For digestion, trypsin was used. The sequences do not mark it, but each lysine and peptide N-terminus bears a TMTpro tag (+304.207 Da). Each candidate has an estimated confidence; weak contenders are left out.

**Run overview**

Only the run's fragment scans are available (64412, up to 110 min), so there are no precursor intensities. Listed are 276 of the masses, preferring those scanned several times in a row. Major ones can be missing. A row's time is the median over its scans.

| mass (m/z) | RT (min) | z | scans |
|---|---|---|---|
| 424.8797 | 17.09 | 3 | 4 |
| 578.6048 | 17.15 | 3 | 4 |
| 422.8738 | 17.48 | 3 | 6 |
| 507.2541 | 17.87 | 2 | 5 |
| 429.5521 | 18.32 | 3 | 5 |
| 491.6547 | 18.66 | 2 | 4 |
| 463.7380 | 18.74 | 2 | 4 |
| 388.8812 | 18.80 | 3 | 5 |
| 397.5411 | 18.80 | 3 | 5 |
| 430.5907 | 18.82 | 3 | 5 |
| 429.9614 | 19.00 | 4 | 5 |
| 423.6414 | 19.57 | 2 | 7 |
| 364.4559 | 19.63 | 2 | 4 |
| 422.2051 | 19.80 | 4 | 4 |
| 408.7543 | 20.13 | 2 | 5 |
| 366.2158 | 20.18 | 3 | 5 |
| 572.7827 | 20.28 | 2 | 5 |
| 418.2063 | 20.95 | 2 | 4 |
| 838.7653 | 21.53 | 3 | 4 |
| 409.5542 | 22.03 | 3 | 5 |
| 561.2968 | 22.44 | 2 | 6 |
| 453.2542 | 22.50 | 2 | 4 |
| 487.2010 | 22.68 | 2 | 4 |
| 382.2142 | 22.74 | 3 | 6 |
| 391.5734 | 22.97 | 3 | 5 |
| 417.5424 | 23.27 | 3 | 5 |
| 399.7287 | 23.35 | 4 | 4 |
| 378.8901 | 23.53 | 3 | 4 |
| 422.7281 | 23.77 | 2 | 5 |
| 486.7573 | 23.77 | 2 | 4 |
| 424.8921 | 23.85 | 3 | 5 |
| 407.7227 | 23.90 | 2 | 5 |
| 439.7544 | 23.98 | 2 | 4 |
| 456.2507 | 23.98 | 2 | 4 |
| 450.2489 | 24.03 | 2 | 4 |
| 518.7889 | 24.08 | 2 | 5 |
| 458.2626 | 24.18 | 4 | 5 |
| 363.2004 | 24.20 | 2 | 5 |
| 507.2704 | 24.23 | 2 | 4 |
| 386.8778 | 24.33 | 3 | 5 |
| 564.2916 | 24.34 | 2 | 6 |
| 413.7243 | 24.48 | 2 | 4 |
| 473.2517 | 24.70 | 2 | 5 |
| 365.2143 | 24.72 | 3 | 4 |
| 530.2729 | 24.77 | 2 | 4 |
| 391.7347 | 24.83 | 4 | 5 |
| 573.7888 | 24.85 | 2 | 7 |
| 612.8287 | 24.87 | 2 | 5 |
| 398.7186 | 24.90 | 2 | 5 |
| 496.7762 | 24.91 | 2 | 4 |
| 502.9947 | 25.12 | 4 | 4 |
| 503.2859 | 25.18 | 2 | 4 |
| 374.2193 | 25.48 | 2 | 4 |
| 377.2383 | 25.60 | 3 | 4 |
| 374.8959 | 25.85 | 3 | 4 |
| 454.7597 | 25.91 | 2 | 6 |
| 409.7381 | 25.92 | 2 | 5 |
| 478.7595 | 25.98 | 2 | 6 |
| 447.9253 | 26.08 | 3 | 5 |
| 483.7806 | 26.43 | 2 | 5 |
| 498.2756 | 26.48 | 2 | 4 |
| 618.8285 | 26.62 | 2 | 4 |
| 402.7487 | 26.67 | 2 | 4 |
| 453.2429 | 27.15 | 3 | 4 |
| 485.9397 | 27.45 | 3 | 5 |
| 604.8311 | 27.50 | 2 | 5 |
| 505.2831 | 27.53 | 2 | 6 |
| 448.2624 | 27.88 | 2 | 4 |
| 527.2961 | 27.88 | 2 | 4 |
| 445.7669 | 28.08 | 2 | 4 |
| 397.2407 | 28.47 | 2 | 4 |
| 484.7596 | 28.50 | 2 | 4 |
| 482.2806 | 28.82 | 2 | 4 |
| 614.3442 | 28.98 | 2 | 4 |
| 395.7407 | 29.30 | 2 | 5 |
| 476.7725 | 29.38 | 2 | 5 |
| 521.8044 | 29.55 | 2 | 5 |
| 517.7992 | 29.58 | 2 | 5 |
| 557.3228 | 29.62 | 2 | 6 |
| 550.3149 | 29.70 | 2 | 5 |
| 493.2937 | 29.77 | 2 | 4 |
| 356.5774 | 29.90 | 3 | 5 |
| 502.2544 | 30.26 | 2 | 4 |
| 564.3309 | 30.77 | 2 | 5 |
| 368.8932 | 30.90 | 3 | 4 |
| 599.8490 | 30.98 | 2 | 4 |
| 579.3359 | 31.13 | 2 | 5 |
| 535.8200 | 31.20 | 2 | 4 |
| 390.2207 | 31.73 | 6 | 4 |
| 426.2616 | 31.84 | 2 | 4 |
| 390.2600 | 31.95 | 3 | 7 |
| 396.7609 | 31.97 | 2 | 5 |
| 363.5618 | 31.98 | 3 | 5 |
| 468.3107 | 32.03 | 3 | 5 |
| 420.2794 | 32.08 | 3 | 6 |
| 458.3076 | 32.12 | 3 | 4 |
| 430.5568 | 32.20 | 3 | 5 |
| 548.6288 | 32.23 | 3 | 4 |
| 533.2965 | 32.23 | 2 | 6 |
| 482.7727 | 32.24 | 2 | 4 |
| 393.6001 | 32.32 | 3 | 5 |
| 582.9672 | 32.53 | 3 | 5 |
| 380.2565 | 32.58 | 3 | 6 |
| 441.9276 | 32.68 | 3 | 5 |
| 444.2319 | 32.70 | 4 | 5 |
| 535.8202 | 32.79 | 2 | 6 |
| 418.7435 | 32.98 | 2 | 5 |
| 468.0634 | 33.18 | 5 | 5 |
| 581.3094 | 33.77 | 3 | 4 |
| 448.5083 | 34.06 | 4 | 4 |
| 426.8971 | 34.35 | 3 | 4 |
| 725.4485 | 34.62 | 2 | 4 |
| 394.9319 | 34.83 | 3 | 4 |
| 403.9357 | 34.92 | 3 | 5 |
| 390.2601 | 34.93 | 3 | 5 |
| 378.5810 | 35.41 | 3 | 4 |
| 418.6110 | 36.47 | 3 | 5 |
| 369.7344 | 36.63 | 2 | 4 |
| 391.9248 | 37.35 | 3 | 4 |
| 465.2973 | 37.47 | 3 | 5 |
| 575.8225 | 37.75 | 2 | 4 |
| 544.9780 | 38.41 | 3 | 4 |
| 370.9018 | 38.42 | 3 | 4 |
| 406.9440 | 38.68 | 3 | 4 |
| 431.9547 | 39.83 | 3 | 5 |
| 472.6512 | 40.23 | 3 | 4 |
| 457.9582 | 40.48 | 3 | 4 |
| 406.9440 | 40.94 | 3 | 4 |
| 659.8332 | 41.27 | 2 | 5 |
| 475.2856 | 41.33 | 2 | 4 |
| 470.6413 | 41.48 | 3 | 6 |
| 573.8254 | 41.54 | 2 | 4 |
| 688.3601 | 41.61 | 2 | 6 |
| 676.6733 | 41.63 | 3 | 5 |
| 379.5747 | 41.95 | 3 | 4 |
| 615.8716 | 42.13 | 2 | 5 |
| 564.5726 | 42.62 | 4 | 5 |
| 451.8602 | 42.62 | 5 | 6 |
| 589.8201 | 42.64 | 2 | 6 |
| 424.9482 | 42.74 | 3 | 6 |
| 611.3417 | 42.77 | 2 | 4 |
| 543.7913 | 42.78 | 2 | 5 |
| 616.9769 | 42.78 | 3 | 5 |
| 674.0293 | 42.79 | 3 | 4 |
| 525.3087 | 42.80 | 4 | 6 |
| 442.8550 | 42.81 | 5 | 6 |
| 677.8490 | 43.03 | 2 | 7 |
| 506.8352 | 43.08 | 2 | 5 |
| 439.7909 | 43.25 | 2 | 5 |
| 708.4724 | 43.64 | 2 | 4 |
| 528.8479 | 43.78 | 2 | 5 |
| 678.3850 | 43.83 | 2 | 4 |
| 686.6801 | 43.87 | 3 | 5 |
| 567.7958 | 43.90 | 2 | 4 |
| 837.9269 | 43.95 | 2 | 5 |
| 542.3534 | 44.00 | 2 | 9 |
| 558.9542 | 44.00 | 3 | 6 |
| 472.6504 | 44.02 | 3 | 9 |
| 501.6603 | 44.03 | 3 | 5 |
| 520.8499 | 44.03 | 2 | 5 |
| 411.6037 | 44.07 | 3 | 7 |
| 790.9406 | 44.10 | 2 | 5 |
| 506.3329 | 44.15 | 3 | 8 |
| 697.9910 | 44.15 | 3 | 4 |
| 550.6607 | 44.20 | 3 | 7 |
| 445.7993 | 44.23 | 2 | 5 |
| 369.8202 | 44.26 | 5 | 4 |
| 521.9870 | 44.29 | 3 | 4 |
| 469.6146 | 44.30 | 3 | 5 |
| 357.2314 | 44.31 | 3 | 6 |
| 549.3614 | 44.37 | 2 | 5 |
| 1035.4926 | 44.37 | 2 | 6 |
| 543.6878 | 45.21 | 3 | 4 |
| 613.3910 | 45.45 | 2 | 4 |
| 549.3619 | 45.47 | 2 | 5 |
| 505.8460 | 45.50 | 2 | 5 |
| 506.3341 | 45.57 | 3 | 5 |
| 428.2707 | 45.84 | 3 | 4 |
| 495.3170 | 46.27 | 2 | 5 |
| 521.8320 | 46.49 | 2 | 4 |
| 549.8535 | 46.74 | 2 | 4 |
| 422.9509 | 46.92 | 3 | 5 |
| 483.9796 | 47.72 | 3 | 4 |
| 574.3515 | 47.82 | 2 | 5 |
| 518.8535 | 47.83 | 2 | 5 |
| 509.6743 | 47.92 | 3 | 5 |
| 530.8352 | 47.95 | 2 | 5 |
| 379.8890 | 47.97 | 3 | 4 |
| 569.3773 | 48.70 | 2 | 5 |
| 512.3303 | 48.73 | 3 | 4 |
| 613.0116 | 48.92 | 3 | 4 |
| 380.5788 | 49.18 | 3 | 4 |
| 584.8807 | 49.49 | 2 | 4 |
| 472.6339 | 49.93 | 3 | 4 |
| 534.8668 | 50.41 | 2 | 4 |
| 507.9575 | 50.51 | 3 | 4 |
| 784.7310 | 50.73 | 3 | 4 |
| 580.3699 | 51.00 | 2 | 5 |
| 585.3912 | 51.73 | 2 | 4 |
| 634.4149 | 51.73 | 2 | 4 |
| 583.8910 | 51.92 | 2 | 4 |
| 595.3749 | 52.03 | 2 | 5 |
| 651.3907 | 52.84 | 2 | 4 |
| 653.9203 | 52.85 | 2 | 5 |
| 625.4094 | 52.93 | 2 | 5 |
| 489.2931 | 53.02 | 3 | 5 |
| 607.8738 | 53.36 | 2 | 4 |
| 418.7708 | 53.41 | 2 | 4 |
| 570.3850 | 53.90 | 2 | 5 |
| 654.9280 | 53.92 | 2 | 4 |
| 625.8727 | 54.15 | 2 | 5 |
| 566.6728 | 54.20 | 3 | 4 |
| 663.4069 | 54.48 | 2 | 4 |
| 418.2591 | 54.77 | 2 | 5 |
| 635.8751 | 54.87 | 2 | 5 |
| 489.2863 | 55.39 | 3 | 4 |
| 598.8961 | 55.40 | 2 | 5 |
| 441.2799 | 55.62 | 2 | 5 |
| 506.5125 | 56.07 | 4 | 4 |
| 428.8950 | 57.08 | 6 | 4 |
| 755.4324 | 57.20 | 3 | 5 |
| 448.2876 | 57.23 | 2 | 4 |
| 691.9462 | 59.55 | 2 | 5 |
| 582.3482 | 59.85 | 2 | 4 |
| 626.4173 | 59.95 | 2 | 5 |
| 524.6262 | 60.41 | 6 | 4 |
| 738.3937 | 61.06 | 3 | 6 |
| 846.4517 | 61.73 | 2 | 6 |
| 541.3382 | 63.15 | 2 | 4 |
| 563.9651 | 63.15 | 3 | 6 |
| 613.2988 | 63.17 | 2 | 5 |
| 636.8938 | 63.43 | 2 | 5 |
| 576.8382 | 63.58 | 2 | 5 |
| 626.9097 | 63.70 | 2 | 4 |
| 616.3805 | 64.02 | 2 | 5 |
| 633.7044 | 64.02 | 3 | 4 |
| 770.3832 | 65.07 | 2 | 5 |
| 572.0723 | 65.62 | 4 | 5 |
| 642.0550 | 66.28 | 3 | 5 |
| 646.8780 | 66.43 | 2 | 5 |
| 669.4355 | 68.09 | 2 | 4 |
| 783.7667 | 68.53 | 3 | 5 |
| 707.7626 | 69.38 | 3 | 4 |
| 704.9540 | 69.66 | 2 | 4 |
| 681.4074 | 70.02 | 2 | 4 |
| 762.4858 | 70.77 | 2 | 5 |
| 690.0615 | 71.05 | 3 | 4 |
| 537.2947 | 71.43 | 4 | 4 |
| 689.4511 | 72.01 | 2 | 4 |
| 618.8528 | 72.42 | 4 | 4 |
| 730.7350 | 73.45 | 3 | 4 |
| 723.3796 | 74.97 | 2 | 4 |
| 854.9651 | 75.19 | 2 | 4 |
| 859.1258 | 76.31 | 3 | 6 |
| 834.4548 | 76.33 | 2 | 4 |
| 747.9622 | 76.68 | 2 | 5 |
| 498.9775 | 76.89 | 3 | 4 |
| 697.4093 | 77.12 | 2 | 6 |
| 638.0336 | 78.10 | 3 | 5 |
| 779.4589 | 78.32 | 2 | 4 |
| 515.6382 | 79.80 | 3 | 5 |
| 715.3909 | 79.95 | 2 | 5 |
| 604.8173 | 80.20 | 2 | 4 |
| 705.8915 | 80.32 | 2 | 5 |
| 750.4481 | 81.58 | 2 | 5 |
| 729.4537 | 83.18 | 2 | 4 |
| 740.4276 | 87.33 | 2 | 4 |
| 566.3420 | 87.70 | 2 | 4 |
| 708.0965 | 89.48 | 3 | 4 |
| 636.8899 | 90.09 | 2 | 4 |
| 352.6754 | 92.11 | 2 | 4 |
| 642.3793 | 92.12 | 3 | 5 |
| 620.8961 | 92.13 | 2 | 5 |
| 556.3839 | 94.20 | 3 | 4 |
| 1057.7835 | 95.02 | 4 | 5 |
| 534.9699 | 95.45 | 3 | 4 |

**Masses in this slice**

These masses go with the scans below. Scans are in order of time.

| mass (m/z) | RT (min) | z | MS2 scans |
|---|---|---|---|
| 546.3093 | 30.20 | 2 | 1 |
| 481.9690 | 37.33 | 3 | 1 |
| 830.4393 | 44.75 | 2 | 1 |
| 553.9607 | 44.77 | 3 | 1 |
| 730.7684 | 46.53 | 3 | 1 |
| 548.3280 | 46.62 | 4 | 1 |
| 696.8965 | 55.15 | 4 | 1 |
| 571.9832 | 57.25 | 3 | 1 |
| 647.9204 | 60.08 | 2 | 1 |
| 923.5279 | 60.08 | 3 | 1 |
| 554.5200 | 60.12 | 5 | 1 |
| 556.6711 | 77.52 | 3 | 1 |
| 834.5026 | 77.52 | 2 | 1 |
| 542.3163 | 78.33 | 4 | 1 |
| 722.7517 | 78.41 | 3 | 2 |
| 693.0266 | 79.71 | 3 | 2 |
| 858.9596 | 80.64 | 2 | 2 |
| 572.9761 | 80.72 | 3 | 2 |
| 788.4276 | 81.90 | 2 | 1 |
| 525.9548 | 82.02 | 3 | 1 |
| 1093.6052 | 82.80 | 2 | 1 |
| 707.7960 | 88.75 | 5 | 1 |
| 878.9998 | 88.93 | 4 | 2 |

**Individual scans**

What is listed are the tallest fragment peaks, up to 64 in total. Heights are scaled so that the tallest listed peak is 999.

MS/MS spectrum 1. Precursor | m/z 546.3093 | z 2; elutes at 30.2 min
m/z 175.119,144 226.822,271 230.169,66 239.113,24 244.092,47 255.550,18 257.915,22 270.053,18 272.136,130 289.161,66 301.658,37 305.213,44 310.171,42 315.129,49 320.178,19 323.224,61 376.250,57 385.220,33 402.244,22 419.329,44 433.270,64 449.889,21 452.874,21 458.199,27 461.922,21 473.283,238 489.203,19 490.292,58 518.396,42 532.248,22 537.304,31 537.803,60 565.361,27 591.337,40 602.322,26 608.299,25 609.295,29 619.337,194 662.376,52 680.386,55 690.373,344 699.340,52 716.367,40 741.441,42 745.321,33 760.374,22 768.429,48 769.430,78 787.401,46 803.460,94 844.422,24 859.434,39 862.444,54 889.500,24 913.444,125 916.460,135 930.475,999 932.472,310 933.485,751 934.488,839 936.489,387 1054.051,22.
Fragment annotation: y1 175.12; y2-17 272.14; y2 289.16; tag ion 305.21; int. NEA 315.13; b1 376.25; y3-17 385.22; y3 402.24; y4 473.28; b2 490.29; prec-18^2+ 537.30; prec-17^2+ 537.80; a3 591.34; y5 602.32; b3 619.34; a4 662.38; b4 690.37; y6-17 699.34; y6 716.37; b5 803.46
Best match: ANEAINR 0.99

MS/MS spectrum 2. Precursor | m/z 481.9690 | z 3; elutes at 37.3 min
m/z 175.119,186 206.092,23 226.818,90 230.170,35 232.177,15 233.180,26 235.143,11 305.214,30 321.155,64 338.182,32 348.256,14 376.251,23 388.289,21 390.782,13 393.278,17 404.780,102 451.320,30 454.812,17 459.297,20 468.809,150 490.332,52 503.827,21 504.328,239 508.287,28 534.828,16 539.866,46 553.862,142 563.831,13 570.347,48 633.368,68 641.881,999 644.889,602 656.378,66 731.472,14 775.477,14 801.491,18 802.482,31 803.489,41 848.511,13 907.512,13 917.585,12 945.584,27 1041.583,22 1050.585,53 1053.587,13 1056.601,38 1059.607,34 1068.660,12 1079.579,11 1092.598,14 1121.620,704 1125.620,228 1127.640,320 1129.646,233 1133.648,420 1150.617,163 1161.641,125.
Fragment annotation: y1 175.12; tag ion 305.21; y2-17 321.16; y2 338.18; a1 348.26; b1 376.25; b2^2+ 404.78; b3^2+ 468.81; b4^2+ 504.33; y4 508.29; y6^2+ 534.83; b5^2+ 553.86
Best match: AKQAVYR 0.99

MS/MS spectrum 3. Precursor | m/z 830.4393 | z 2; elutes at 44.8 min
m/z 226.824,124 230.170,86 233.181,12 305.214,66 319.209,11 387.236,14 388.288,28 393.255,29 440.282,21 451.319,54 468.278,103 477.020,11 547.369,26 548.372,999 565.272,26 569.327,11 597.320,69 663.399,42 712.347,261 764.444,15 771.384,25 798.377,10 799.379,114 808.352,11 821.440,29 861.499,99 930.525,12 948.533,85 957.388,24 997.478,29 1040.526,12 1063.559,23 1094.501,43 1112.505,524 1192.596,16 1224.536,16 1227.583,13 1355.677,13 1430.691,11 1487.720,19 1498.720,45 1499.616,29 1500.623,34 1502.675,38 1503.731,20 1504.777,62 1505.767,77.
Fragment annotation: tag ion 305.21; a1 440.28; y1 451.32; b1 468.28; y2 548.37; a2 569.33; b2 597.32; y3 663.40; b3 712.35; y4 764.44; a4 771.38; b4 799.38; prec-18^2+ 821.44; y5 861.50; y6-18 930.53; y6 948.53; b6 997.48; y7 1063.56; b7-18 1094.50; b7 1112.51; y8 1192.60
Best match: YEDSPTDPK 0.99

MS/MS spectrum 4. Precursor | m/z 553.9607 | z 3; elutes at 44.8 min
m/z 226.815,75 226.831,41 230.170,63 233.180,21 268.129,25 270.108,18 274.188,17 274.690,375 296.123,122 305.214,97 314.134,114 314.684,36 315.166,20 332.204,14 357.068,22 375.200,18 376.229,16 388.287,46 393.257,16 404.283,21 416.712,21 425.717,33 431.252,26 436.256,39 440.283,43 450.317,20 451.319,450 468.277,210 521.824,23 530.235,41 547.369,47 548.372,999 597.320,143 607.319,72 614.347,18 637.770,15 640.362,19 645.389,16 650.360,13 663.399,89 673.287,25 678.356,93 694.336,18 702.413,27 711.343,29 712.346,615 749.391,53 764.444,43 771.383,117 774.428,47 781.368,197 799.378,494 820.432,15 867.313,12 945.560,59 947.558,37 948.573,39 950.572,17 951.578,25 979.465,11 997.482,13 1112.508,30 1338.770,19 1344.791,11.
Same neutral mass as scan 3, in a different charge state and at about the same time. Shared peaks include scan 3's b3, b4, b6, b7, y1, y2, y3 and y4.
Fragment annotation: y2^2+ 274.69; int. PTD-18 296.12; tag ion 305.21; int. PTD 314.13; y3^2+ 332.20; y5^2+ 431.25; a1 440.28; y1 451.32; b1 468.28; y2 548.37; b2 597.32; y3-18 645.39; y3 663.40; b3-18 694.34; b3 712.35; y4 764.44; a4 771.38; b4-18 781.37; b4 799.38; b6-18 979.47; b6 997.48; b7 1112.51
Best match: YEDSPTDPK 0.99

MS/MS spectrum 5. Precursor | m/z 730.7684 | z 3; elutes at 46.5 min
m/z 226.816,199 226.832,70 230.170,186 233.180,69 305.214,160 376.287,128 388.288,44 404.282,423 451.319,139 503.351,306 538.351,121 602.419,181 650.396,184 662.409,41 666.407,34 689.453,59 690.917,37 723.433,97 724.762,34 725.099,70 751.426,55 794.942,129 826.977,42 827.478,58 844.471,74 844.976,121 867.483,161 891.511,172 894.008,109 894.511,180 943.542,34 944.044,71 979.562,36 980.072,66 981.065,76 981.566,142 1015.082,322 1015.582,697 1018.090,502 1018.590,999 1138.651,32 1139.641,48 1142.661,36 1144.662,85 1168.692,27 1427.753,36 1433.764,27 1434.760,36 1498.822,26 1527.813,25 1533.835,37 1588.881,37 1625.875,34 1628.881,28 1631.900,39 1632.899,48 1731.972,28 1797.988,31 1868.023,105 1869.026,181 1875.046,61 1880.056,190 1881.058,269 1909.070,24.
Fragment annotation: tag ion 305.21; a1 376.29; b1 404.28; y1 451.32; b2 503.35; y2 538.35; b3 602.42; y7^2+ 650.40; b7^2+ 662.41; y3 666.41; b4 689.45; b8^2+ 690.92; y4 723.43; prec-18^3+ 724.76; prec-17^3+ 725.10; y9^2+ 751.43; y10^2+ 794.94; b11^2+ 826.98; b11^2+ M+1 827.48; y11^2+ 844.47; y11^2+ M+1 844.98; y6 867.48; b6 891.51; y12^2+ 894.01; y12^2+ M+1 894.51; y10 1588.88
Best match: VVVSSDKGSGQSK 0.99

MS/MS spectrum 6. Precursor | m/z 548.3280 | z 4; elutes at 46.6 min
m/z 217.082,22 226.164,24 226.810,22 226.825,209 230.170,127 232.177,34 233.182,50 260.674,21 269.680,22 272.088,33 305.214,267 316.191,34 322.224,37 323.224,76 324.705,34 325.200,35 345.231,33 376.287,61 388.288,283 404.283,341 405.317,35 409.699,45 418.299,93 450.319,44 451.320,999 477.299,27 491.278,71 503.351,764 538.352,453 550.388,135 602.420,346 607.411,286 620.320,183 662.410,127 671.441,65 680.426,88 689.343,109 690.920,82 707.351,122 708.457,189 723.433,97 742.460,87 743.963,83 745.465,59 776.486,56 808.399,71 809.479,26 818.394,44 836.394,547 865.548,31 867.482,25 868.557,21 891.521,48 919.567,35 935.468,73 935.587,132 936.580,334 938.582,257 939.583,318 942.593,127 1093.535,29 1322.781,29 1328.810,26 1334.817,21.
Same neutral mass as scan 5, at another charge and at about the same time. Shared peaks include that scan's b2, b3, b7^2+, b8^2+, y1, y2, y4 and y6.
Fragment annotation: y1^2+ 226.16; y2-18^2+ 260.67; y2^2+ 269.68; tag ion 305.21; y3-18^2+ 324.71; y3-17^2+ 325.20; a1 376.29; b1 404.28; y1 451.32; b2 503.35; y2 538.35; b3 602.42; b7^2+ 662.41; b4-18 671.44; b8^2+ 690.92; y4 723.43; b5 776.49; y6 867.48
Best match: VVVSSDKGSGQSK 0.99

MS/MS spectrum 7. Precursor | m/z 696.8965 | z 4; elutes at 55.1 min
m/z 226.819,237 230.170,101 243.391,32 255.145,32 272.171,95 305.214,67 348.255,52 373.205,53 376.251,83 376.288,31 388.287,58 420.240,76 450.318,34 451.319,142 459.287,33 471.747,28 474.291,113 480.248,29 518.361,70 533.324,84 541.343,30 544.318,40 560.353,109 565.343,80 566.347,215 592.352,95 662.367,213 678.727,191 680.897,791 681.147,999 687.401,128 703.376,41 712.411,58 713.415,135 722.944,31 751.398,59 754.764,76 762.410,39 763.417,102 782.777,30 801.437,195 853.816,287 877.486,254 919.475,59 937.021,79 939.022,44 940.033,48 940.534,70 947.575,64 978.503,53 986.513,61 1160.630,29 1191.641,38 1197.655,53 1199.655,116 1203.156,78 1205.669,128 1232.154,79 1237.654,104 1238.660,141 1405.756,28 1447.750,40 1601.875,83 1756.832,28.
Fragment annotation: y2-17 255.15; y2 272.17; tag ion 305.21; a1 348.26; b1 376.25; b2-64 459.29; y5^2+ 474.29; b5^2+ 592.35; y12^3+ 678.73; prec-64^4+ 680.90; prec-64^4+ M+1 681.15; b4-64 687.40; y9^2+ 703.38; b4 751.40; y14^3+ 754.76; y11^2+ 801.44; y5 947.58; y9 1405.76; y11 1601.88
Best match: AM[+15.9949]IDKPVQNSEGWKPR 0.90

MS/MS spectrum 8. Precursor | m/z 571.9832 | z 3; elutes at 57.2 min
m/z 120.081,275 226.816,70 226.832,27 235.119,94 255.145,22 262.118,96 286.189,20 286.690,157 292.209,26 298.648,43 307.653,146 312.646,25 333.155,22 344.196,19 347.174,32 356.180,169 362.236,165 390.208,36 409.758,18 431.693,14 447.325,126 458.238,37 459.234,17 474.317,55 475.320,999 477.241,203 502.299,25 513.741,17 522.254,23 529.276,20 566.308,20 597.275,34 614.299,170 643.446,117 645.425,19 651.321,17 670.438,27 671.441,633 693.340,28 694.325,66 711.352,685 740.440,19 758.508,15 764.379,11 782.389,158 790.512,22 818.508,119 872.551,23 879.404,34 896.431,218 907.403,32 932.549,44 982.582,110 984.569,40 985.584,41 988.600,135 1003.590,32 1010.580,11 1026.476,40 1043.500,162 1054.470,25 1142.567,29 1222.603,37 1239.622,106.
Fragment annotation: Imm-F 120.08; int. PH 235.12; int. FN 262.12; y5-18^2+ 298.65; y5^2+ 307.65; int. FNA 333.16; int. PVF 344.20; y6-18^2+ 347.17; y6^2+ 356.18; b1 362.24; y3 390.21; a2 447.33; int. PVFN 458.24; y4-18 459.23; b2 475.32; y4 477.24; y9-17^2+ 513.74; y9^2+ 522.25; int. PVFNA 529.28; prec-17^3+ 566.31; y5-17 597.28; y5 614.30; a4 643.45; b4 671.44; y6-18 693.34; y6-17 694.33; y6 711.35; y7-18 764.38; y7 782.39; a5 790.51; b5 818.51; y8-17 879.40; y8 896.43; b6 932.55; b7-18 985.58; b7 1003.59; y9-17 1026.48; y9 1043.50; y10 1142.57; y11-17 1222.60; y11 1239.62
Best match: GIPVFNAPHSNTR 0.99
Apparently also in the isolation window: VIQLNPR [z=2] - b3 645.43; y6 740.44; b4 758.51; b5 872.55

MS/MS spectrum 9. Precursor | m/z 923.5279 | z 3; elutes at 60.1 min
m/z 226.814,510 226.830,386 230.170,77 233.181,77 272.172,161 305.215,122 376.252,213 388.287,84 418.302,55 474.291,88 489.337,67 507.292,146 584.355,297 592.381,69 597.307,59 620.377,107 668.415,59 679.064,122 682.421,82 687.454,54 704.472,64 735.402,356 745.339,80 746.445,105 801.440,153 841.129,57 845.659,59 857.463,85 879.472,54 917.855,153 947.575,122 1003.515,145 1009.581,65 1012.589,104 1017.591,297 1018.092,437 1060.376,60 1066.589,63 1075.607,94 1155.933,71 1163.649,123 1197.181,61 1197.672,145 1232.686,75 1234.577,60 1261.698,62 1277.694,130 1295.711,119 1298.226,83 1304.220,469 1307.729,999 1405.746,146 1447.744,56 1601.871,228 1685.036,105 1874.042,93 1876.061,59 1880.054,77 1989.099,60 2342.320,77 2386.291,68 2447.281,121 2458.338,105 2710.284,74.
Relative to scan 7, this peptide measures about 16.00 Da lighter. The peaks in common include that scan's b1, y2, y5, y5^2+, y9, y11 and y11^2+. Moved by the same mass, divided by the ion's charge: scan 7's b4 to 735.40, b5^2+ to 584.36.
Fragment annotation: y2 272.17; tag ion 305.22; b1 376.25; y5^2+ 474.29; b2 507.29; b5^2+ 584.36; a3 592.38; b3 620.38; b7^2+ 682.42; y3-17 687.45; y3 704.47; b4 735.40; b8^2+ 746.45; y11^2+ 801.44; prec-17^3+ 917.86; y5 947.58; y12^2+ 1017.59; y12^2+ M+1 1018.09; y13-17^2+ 1066.59; y7 1163.65; y8 1277.69; y9 1405.75; y11 1601.87
Best match: AMIDKPVQNSEGWKPR 0.99

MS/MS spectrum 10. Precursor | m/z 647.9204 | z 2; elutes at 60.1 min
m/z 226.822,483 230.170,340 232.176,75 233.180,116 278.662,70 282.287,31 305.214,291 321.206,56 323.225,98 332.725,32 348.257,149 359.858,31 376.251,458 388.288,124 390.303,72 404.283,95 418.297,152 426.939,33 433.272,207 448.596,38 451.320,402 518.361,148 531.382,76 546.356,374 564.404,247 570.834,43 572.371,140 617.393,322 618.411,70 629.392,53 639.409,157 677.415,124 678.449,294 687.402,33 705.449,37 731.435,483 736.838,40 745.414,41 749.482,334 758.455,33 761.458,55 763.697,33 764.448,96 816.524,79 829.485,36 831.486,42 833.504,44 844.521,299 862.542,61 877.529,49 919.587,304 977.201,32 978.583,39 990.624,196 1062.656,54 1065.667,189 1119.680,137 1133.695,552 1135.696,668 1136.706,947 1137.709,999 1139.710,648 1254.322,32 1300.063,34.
Fragment annotation: tag ion 305.21; a1 348.26; b1 376.25; b2 433.27; y1 451.32; a3 518.36; b3 546.36; y2 564.40; b4 617.39; prec-17^2+ 639.41; y3 678.45; b5 731.44; y4 749.48; a6 816.52; b6 844.52; y6 919.59
Best match: AGLANLK 0.85

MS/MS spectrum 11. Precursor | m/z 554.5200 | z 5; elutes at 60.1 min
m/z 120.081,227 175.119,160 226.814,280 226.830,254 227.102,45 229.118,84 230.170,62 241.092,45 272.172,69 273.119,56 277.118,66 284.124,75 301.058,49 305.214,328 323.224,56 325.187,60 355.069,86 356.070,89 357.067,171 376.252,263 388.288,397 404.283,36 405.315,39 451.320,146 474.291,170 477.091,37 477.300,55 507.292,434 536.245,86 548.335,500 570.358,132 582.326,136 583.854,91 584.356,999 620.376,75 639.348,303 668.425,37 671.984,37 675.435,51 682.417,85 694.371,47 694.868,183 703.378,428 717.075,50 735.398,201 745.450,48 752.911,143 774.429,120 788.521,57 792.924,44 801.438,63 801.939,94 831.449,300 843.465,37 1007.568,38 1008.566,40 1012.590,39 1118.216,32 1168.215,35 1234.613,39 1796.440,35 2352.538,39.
The same neutral mass as scan 9, in a different charge state and at about the same time. Recurring here: that scan's b2, b3, b4, b5^2+, b7^2+, y2, y5^2+ and y11^2+.
Fragment annotation: y1 175.12; int. ID 229.12; y2 272.17; tag ion 305.21; int. PVQ 325.19; b1 376.25; y5^2+ 474.29; b2 507.29; int. DK 548.34; y7^2+ 582.33; b5^2+ 584.36; b3 620.38; y8^2+ 639.35; b7^2+ 682.42; y9-18^2+ 694.37; y9-17^2+ 694.87; y9^2+ 703.38; y13^3+ 717.08; b4 735.40; y10^2+ 752.91; y11-17^2+ 792.92; y11^2+ 801.44; y11^2+ M+1 801.94
Best match: AMIDKPVQNSEGWKPR 0.99

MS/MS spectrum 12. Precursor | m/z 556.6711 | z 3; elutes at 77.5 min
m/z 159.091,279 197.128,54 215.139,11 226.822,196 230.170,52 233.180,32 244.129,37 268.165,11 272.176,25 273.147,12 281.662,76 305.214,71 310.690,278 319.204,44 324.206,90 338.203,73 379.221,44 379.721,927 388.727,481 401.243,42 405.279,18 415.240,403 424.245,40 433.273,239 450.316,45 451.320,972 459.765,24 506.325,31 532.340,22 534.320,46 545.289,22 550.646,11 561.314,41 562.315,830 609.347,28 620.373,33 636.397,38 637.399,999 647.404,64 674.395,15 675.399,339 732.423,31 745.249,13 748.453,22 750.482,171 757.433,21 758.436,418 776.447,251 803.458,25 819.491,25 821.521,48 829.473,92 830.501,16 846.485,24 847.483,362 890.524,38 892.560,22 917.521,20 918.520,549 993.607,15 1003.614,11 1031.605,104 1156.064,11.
Fragment annotation: Imm-W 159.09; int. IT-18 197.13; int. IT 215.14; int. TAA 244.13; tag ion 305.21; y2-17^2+ 310.69; y2^2+ 319.20; a1 405.28; b1 433.27; y1 451.32; a2 534.32; b2-17 545.29; b2 562.32; y2-17 620.37; y2 637.40; a3 647.40; b3 675.40; a4 748.45; y3 750.48; b4-18 758.44; b4 776.45; a5 819.49; y4 821.52; b5-18 829.47; b5 847.48; a6 890.52; y5 892.56; b6 918.52; y6 993.61; a7 1003.61; b7 1031.61
Best match: QEITAALWK 0.99

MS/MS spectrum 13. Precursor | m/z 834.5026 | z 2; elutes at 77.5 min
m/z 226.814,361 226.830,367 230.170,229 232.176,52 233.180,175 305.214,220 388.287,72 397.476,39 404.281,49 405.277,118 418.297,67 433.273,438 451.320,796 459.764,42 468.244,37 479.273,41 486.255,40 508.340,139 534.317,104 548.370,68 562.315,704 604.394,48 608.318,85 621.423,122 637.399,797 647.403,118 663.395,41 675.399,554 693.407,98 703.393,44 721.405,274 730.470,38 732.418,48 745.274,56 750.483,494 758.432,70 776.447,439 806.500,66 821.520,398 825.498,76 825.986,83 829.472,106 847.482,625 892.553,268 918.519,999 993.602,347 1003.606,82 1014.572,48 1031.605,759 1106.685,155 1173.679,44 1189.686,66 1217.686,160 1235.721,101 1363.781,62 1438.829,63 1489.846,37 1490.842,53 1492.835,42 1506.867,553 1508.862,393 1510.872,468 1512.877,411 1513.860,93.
Same neutral mass as scan 12, in a different charge state and at about the same time. Recurring here: that scan's b6, b7, y1, y2, y3, y4, y5 and y6.
Fragment annotation: tag ion 305.21; a1 405.28; b1 433.27; y1 451.32; a2 534.32; b2 562.32; y2 637.40; a3 647.40; b3 675.40; y3 750.48; b4-18 758.43; b4 776.45; y4 821.52; prec-18^2+ 825.50; prec-17^2+ 825.99; b5-18 829.47; b5 847.48; y5 892.55; b6 918.52; y6 993.60; a7 1003.61; b7-17 1014.57; b7 1031.61; y7 1106.69; a8 1189.69; b8 1217.69; y8 1235.72
Best match: QEITAALWK 0.99

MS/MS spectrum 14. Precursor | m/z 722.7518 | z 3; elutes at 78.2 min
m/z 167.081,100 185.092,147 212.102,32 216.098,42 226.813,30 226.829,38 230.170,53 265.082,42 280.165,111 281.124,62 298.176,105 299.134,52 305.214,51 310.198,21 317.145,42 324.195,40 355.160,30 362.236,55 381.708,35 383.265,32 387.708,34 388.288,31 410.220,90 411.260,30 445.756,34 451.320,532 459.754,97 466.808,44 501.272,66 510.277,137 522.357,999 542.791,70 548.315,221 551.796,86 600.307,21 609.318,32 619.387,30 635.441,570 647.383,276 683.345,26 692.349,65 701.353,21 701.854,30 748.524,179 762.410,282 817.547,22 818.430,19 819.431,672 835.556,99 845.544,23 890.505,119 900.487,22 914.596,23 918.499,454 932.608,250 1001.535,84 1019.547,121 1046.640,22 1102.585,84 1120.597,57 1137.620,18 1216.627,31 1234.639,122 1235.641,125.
Fragment annotation: int. PS-18 167.08; int. PS 185.09; int. NP 212.10; int. TN 216.10; int. PSL-18 280.17; int. NPS-18 281.12; int. PSL 298.18; int. NPS 299.13; tag ion 305.21; int. TTN 317.15; b1 362.24; int. PSLI 411.26; y1 451.32; y6^2+ 466.81; y2 522.36; b2 548.32; a3 619.39; y3 635.44; b3 647.38; y4 748.52; b4 762.41; y5-18 817.55; b5 819.43; y5 835.56; a6 890.51; b6-18 900.49; y6-18 914.60; b6 918.50; y6 932.61; b7-18 1001.54; b7 1019.55; b8-18 1102.59; b8 1120.60; b9-18 1216.63; b9 1234.64; b9 M+1 1235.64
Best match: GWVDGVTTNPSLIAK 0.99

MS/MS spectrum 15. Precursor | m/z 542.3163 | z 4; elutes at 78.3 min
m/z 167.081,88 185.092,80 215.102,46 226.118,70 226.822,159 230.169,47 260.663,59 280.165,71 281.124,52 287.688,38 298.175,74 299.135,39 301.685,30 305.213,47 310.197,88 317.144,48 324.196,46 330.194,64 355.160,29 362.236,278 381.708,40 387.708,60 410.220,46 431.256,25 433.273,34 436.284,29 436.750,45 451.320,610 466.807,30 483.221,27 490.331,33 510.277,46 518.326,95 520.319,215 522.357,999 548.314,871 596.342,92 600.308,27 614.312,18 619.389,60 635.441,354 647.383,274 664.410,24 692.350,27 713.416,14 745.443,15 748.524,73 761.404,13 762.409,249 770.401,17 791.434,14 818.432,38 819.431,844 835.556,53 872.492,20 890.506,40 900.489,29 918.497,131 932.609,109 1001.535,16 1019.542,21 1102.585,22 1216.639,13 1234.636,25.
Same neutral mass as scan 14, at another charge and at about the same time. Shared peaks include scan 14's b9, y1, y2, y3, y4, y5, y6 and y6^2+.
Fragment annotation: int. PS-18 167.08; int. PS 185.09; int. VD 215.10; int. PSL-18 280.17; int. NPS-18 281.12; int. PSL 298.18; int. NPS 299.14; tag ion 305.21; int. TTN 317.14; b1 362.24; y1 451.32; y6^2+ 466.81; a2 520.32; y2 522.36; b2 548.31; a3 619.39; y3 635.44; b3 647.38; y4 748.52; b4 762.41; a5 791.43; b5 819.43; y5 835.56; a6 890.51; b6-18 900.49; b6 918.50; y6 932.61; b7-18 1001.54; b7 1019.54; b8-18 1102.59; b9 1234.64
Best match: GWVDGVTTNPSLIAK 0.99

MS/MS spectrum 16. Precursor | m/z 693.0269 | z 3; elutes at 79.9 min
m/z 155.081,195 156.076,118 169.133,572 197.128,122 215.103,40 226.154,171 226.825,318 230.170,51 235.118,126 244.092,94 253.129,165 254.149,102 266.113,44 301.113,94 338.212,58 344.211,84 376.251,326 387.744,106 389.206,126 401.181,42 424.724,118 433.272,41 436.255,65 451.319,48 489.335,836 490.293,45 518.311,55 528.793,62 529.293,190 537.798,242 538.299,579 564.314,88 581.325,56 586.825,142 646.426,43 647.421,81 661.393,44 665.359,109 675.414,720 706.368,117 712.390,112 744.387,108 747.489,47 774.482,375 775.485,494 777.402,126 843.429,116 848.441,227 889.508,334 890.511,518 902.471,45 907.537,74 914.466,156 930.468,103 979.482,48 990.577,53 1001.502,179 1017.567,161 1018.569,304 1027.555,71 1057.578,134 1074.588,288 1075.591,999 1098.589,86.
Fragment annotation: b1 433.27; b2 490.29; y4 518.31; b4 706.37; y6 712.39; b5 777.40; y7 843.43; b6 848.44; y8 914.47; b7 979.48; y9 1027.56; y10 1098.59
Best match: QGTDAAMALAMGHVMLR 0.90

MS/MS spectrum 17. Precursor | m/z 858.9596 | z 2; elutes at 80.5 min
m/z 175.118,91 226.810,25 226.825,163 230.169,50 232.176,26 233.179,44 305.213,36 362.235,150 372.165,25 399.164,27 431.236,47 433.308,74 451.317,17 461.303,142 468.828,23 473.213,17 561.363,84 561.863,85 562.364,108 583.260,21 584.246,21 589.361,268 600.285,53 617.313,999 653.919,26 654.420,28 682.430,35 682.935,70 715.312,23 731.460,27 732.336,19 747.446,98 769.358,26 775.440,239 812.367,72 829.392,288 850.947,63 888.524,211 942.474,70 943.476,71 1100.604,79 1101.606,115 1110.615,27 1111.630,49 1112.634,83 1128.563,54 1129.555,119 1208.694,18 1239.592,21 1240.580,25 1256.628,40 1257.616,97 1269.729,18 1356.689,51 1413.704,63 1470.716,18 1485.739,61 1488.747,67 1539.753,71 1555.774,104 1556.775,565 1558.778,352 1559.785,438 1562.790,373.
Fragment annotation: y1 175.12; tag ion 305.21; b1 362.24; int. WGQ 372.17; int. PDW 399.16; y4 431.24; a2 433.31; b2 461.30; a3 561.36; int. PDWGQ 584.25; b3 589.36; y5-17 600.29; y5 617.31; y6-17 715.31; y6 732.34; a4 747.45; b4 775.44; y7-17 812.37; y7 829.39; b5 888.52; y8 942.47; y8 M+1 943.48; b7 1100.60; y9 1128.56; y10-17 1239.59
Best match: GVQWIPDWGQAR 0.99

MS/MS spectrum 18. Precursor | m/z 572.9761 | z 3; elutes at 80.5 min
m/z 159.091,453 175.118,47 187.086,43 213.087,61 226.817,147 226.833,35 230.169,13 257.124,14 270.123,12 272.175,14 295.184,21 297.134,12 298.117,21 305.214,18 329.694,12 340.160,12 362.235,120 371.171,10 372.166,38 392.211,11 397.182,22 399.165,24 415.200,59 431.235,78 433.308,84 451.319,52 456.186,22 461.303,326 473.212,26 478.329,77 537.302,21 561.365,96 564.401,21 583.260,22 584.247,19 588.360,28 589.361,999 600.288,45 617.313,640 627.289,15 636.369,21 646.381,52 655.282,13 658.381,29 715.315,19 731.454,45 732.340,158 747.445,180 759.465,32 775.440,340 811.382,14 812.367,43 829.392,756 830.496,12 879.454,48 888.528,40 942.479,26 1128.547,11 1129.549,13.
Same neutral mass as scan 17, at another charge and at about the same time. The peaks in common include that scan's b5, y1, y4, y5, y6, y7, y8 and y9.
Fragment annotation: Imm-W 159.09; y1 175.12; int. PD 213.09; int. GQA 257.12; tag ion 305.21; b1 362.24; int. WGQ 372.17; int. PDW 399.17; y7^2+ 415.20; y4 431.24; a2 433.31; int. PDWG 456.19; b2 461.30; a3 561.37; int. PDWGQ 584.25; b3 589.36; y5-17 600.29; y5 617.31; int. PDWGQA 655.28; y6-17 715.32; y6 732.34; a4 747.45; b4 775.44; y7-18 811.38; y7-17 812.37; y7 829.39; b5 888.53; y8 942.48; y9 1128.55; y9 M+1 1129.55
Best match: GVQWIPDWGQAR 0.99

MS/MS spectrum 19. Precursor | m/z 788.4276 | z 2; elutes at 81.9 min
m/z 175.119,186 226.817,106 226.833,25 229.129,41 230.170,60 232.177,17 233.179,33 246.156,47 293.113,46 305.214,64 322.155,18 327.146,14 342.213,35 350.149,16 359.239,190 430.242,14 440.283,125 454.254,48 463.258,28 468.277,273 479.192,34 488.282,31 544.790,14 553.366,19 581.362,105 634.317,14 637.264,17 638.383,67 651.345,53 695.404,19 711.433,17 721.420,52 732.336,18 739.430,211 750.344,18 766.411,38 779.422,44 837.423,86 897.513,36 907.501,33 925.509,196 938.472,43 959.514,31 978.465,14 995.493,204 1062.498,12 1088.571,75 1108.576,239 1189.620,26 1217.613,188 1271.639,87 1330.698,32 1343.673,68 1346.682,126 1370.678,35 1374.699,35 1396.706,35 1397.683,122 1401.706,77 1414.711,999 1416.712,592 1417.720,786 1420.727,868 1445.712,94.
Fragment annotation: y1 175.12; y2-17 229.13; y2 246.16; tag ion 305.21; y3-17 342.21; y3 359.24; a1 440.28; b1 468.28; int. WYE 479.19; y4 488.28; a2 553.37; b2 581.36; y5-17 634.32; b3 638.38; y5 651.35; a4 711.43; b4-18 721.42; b4 739.43; prec-18^2+ 779.42; y6 837.42; a5 897.51; b5-18 907.50; b5 925.51; y7 938.47; y8-17 978.47; y8 995.49; b6 1088.57; y9 1108.58; a7 1189.62; b7 1217.61; b8 1330.70
Best match: YLGTWYEIAR 0.99

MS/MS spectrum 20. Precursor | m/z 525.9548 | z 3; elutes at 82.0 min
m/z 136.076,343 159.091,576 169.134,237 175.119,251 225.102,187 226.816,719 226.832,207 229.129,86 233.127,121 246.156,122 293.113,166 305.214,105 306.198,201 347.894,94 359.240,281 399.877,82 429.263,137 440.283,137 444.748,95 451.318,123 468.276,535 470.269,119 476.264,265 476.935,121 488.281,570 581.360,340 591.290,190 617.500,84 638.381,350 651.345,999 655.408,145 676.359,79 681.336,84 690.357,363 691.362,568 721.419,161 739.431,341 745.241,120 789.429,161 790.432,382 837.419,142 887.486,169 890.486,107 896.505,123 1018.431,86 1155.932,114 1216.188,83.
The same neutral mass as scan 19, at another charge and at about the same time. Recurring here: that scan's b3, b4, y1, y2, y3, y4, y5 and y6.
Fragment annotation: Imm-Y 136.08; Imm-W 159.09; y1 175.12; y2-17 229.13; y2 246.16; int. YE 293.11; tag ion 305.21; y3 359.24; a1 440.28; b1 468.28; y4-18 470.27; y4 488.28; b2 581.36; b3 638.38; y5 651.35; b4-18 721.42; b4 739.43; y6 837.42
Best match: YLGTWYEIAR 0.99

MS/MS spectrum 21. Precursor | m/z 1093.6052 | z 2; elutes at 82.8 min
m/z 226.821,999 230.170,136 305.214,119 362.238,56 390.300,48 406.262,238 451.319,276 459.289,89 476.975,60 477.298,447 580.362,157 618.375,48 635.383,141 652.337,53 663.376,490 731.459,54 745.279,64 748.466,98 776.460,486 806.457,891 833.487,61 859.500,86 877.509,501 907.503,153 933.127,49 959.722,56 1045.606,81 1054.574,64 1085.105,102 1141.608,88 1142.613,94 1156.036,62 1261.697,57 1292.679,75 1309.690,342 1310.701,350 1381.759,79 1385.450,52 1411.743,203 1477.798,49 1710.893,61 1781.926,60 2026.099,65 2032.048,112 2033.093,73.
Fragment annotation: tag ion 305.21; b1 406.26; y1 451.32; b2-18 459.29; b2 477.30; y2 580.36; a3 635.38; b3 663.38; a4 748.47; b4 776.46; y4 806.46; b5-18 859.50; b5 877.51; y5 907.50; b7 1045.61; y6 1054.57; y7 1141.61; y7 M+1 1142.61; b9-18 1261.70; y9-17 1292.68; y9 1309.69; y9 M+1 1310.70; b11 1477.80
Best match: TAWLTPASFTPEEK 0.99

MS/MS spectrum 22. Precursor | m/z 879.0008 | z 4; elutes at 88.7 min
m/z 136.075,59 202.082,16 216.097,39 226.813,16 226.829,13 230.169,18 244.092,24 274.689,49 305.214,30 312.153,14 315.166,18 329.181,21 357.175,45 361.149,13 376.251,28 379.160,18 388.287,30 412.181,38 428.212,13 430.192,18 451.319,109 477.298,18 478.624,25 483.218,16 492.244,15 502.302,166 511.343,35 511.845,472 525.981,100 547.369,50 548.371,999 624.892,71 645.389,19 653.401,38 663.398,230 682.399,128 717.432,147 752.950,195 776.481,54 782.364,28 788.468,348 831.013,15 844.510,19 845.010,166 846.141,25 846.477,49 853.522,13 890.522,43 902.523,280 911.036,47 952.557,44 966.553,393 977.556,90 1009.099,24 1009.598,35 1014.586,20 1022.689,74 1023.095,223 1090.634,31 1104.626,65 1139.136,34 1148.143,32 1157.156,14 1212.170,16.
Fragment annotation: Imm-Y 136.08; int. SN 202.08; int. SQ 216.10; int. DQ 244.09; y2^2+ 274.69; tag ion 305.21; int. LSN 315.17; int. SQL 329.18; int. LDQ 357.18; int. YSQ-18 361.15; b1 376.25; int. YSQ 379.16; int. PEGQ 412.18; int. ALDQ 428.21; int. SNLD 430.19; y1 451.32; b2 477.30; int. PEGQA 483.22; int. QLYS 492.24; b4^2+ 511.85; y2 548.37; b6^2+ 624.89; y3-18 645.39; b7^2+ 653.40; y3 663.40; b8^2+ 717.43; b9^2+ 752.95; y4 776.48; b10^2+ 788.47; b11^2+ 845.01; y5 890.52; b12^2+ 902.52; b13^2+ 966.55; y6 977.56; b14-17^2+ 1014.59; b4 1022.69; b14^2+ 1023.10; y7 1090.63; b15^2+ 1104.63; b16-18^2+ 1139.14; b16^2+ 1148.14; b17^2+ 1212.17
Best match: ATLKPEGQAALDQLYSQLSNLDPK 0.99

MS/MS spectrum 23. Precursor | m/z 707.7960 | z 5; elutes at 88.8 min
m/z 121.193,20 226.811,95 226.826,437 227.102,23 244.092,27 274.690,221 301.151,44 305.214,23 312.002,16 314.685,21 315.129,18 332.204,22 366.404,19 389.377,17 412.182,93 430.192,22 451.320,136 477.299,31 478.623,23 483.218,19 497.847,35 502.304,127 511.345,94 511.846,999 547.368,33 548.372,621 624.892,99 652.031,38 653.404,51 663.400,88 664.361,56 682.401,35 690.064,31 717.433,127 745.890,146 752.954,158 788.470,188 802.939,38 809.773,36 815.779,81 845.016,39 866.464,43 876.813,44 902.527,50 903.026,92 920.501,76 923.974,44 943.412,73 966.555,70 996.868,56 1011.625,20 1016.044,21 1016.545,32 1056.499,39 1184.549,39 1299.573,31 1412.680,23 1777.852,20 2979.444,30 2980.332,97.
Fragment annotation: none
Best match: no confident match

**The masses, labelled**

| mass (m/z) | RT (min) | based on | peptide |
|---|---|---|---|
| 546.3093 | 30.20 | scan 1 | ANEAINR |
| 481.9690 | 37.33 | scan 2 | AKQAVYR |
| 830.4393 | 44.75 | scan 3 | YEDSPTDPK |
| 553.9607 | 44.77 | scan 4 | YEDSPTDPK |
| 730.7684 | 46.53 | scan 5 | VVVSSDKGSGQSK |
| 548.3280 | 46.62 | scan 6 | VVVSSDKGSGQSK |
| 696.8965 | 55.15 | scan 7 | AM[+15.9949]IDKPVQNSEGWKPR |
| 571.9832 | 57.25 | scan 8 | GIPVFNAPHSNTR |
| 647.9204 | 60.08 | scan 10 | AGLANLK |
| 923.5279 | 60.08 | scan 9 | AMIDKPVQNSEGWKPR |
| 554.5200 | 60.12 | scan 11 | AMIDKPVQNSEGWKPR |
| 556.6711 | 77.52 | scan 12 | QEITAALWK |
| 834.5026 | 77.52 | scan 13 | QEITAALWK |
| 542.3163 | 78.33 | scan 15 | GWVDGVTTNPSLIAK |
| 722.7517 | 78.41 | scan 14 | GWVDGVTTNPSLIAK |
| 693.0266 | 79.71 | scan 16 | QGTDAAMALAMGHVMLR |
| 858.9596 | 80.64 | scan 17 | GVQWIPDWGQAR |
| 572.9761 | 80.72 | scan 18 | GVQWIPDWGQAR |
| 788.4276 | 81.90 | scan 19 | YLGTWYEIAR |
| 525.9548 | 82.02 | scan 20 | YLGTWYEIAR |
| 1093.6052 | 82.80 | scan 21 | TAWLTPASFTPEEK |
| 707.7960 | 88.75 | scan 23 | no label |
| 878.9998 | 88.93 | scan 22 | ATLKPEGQAALDQLYSQLSNLDPK |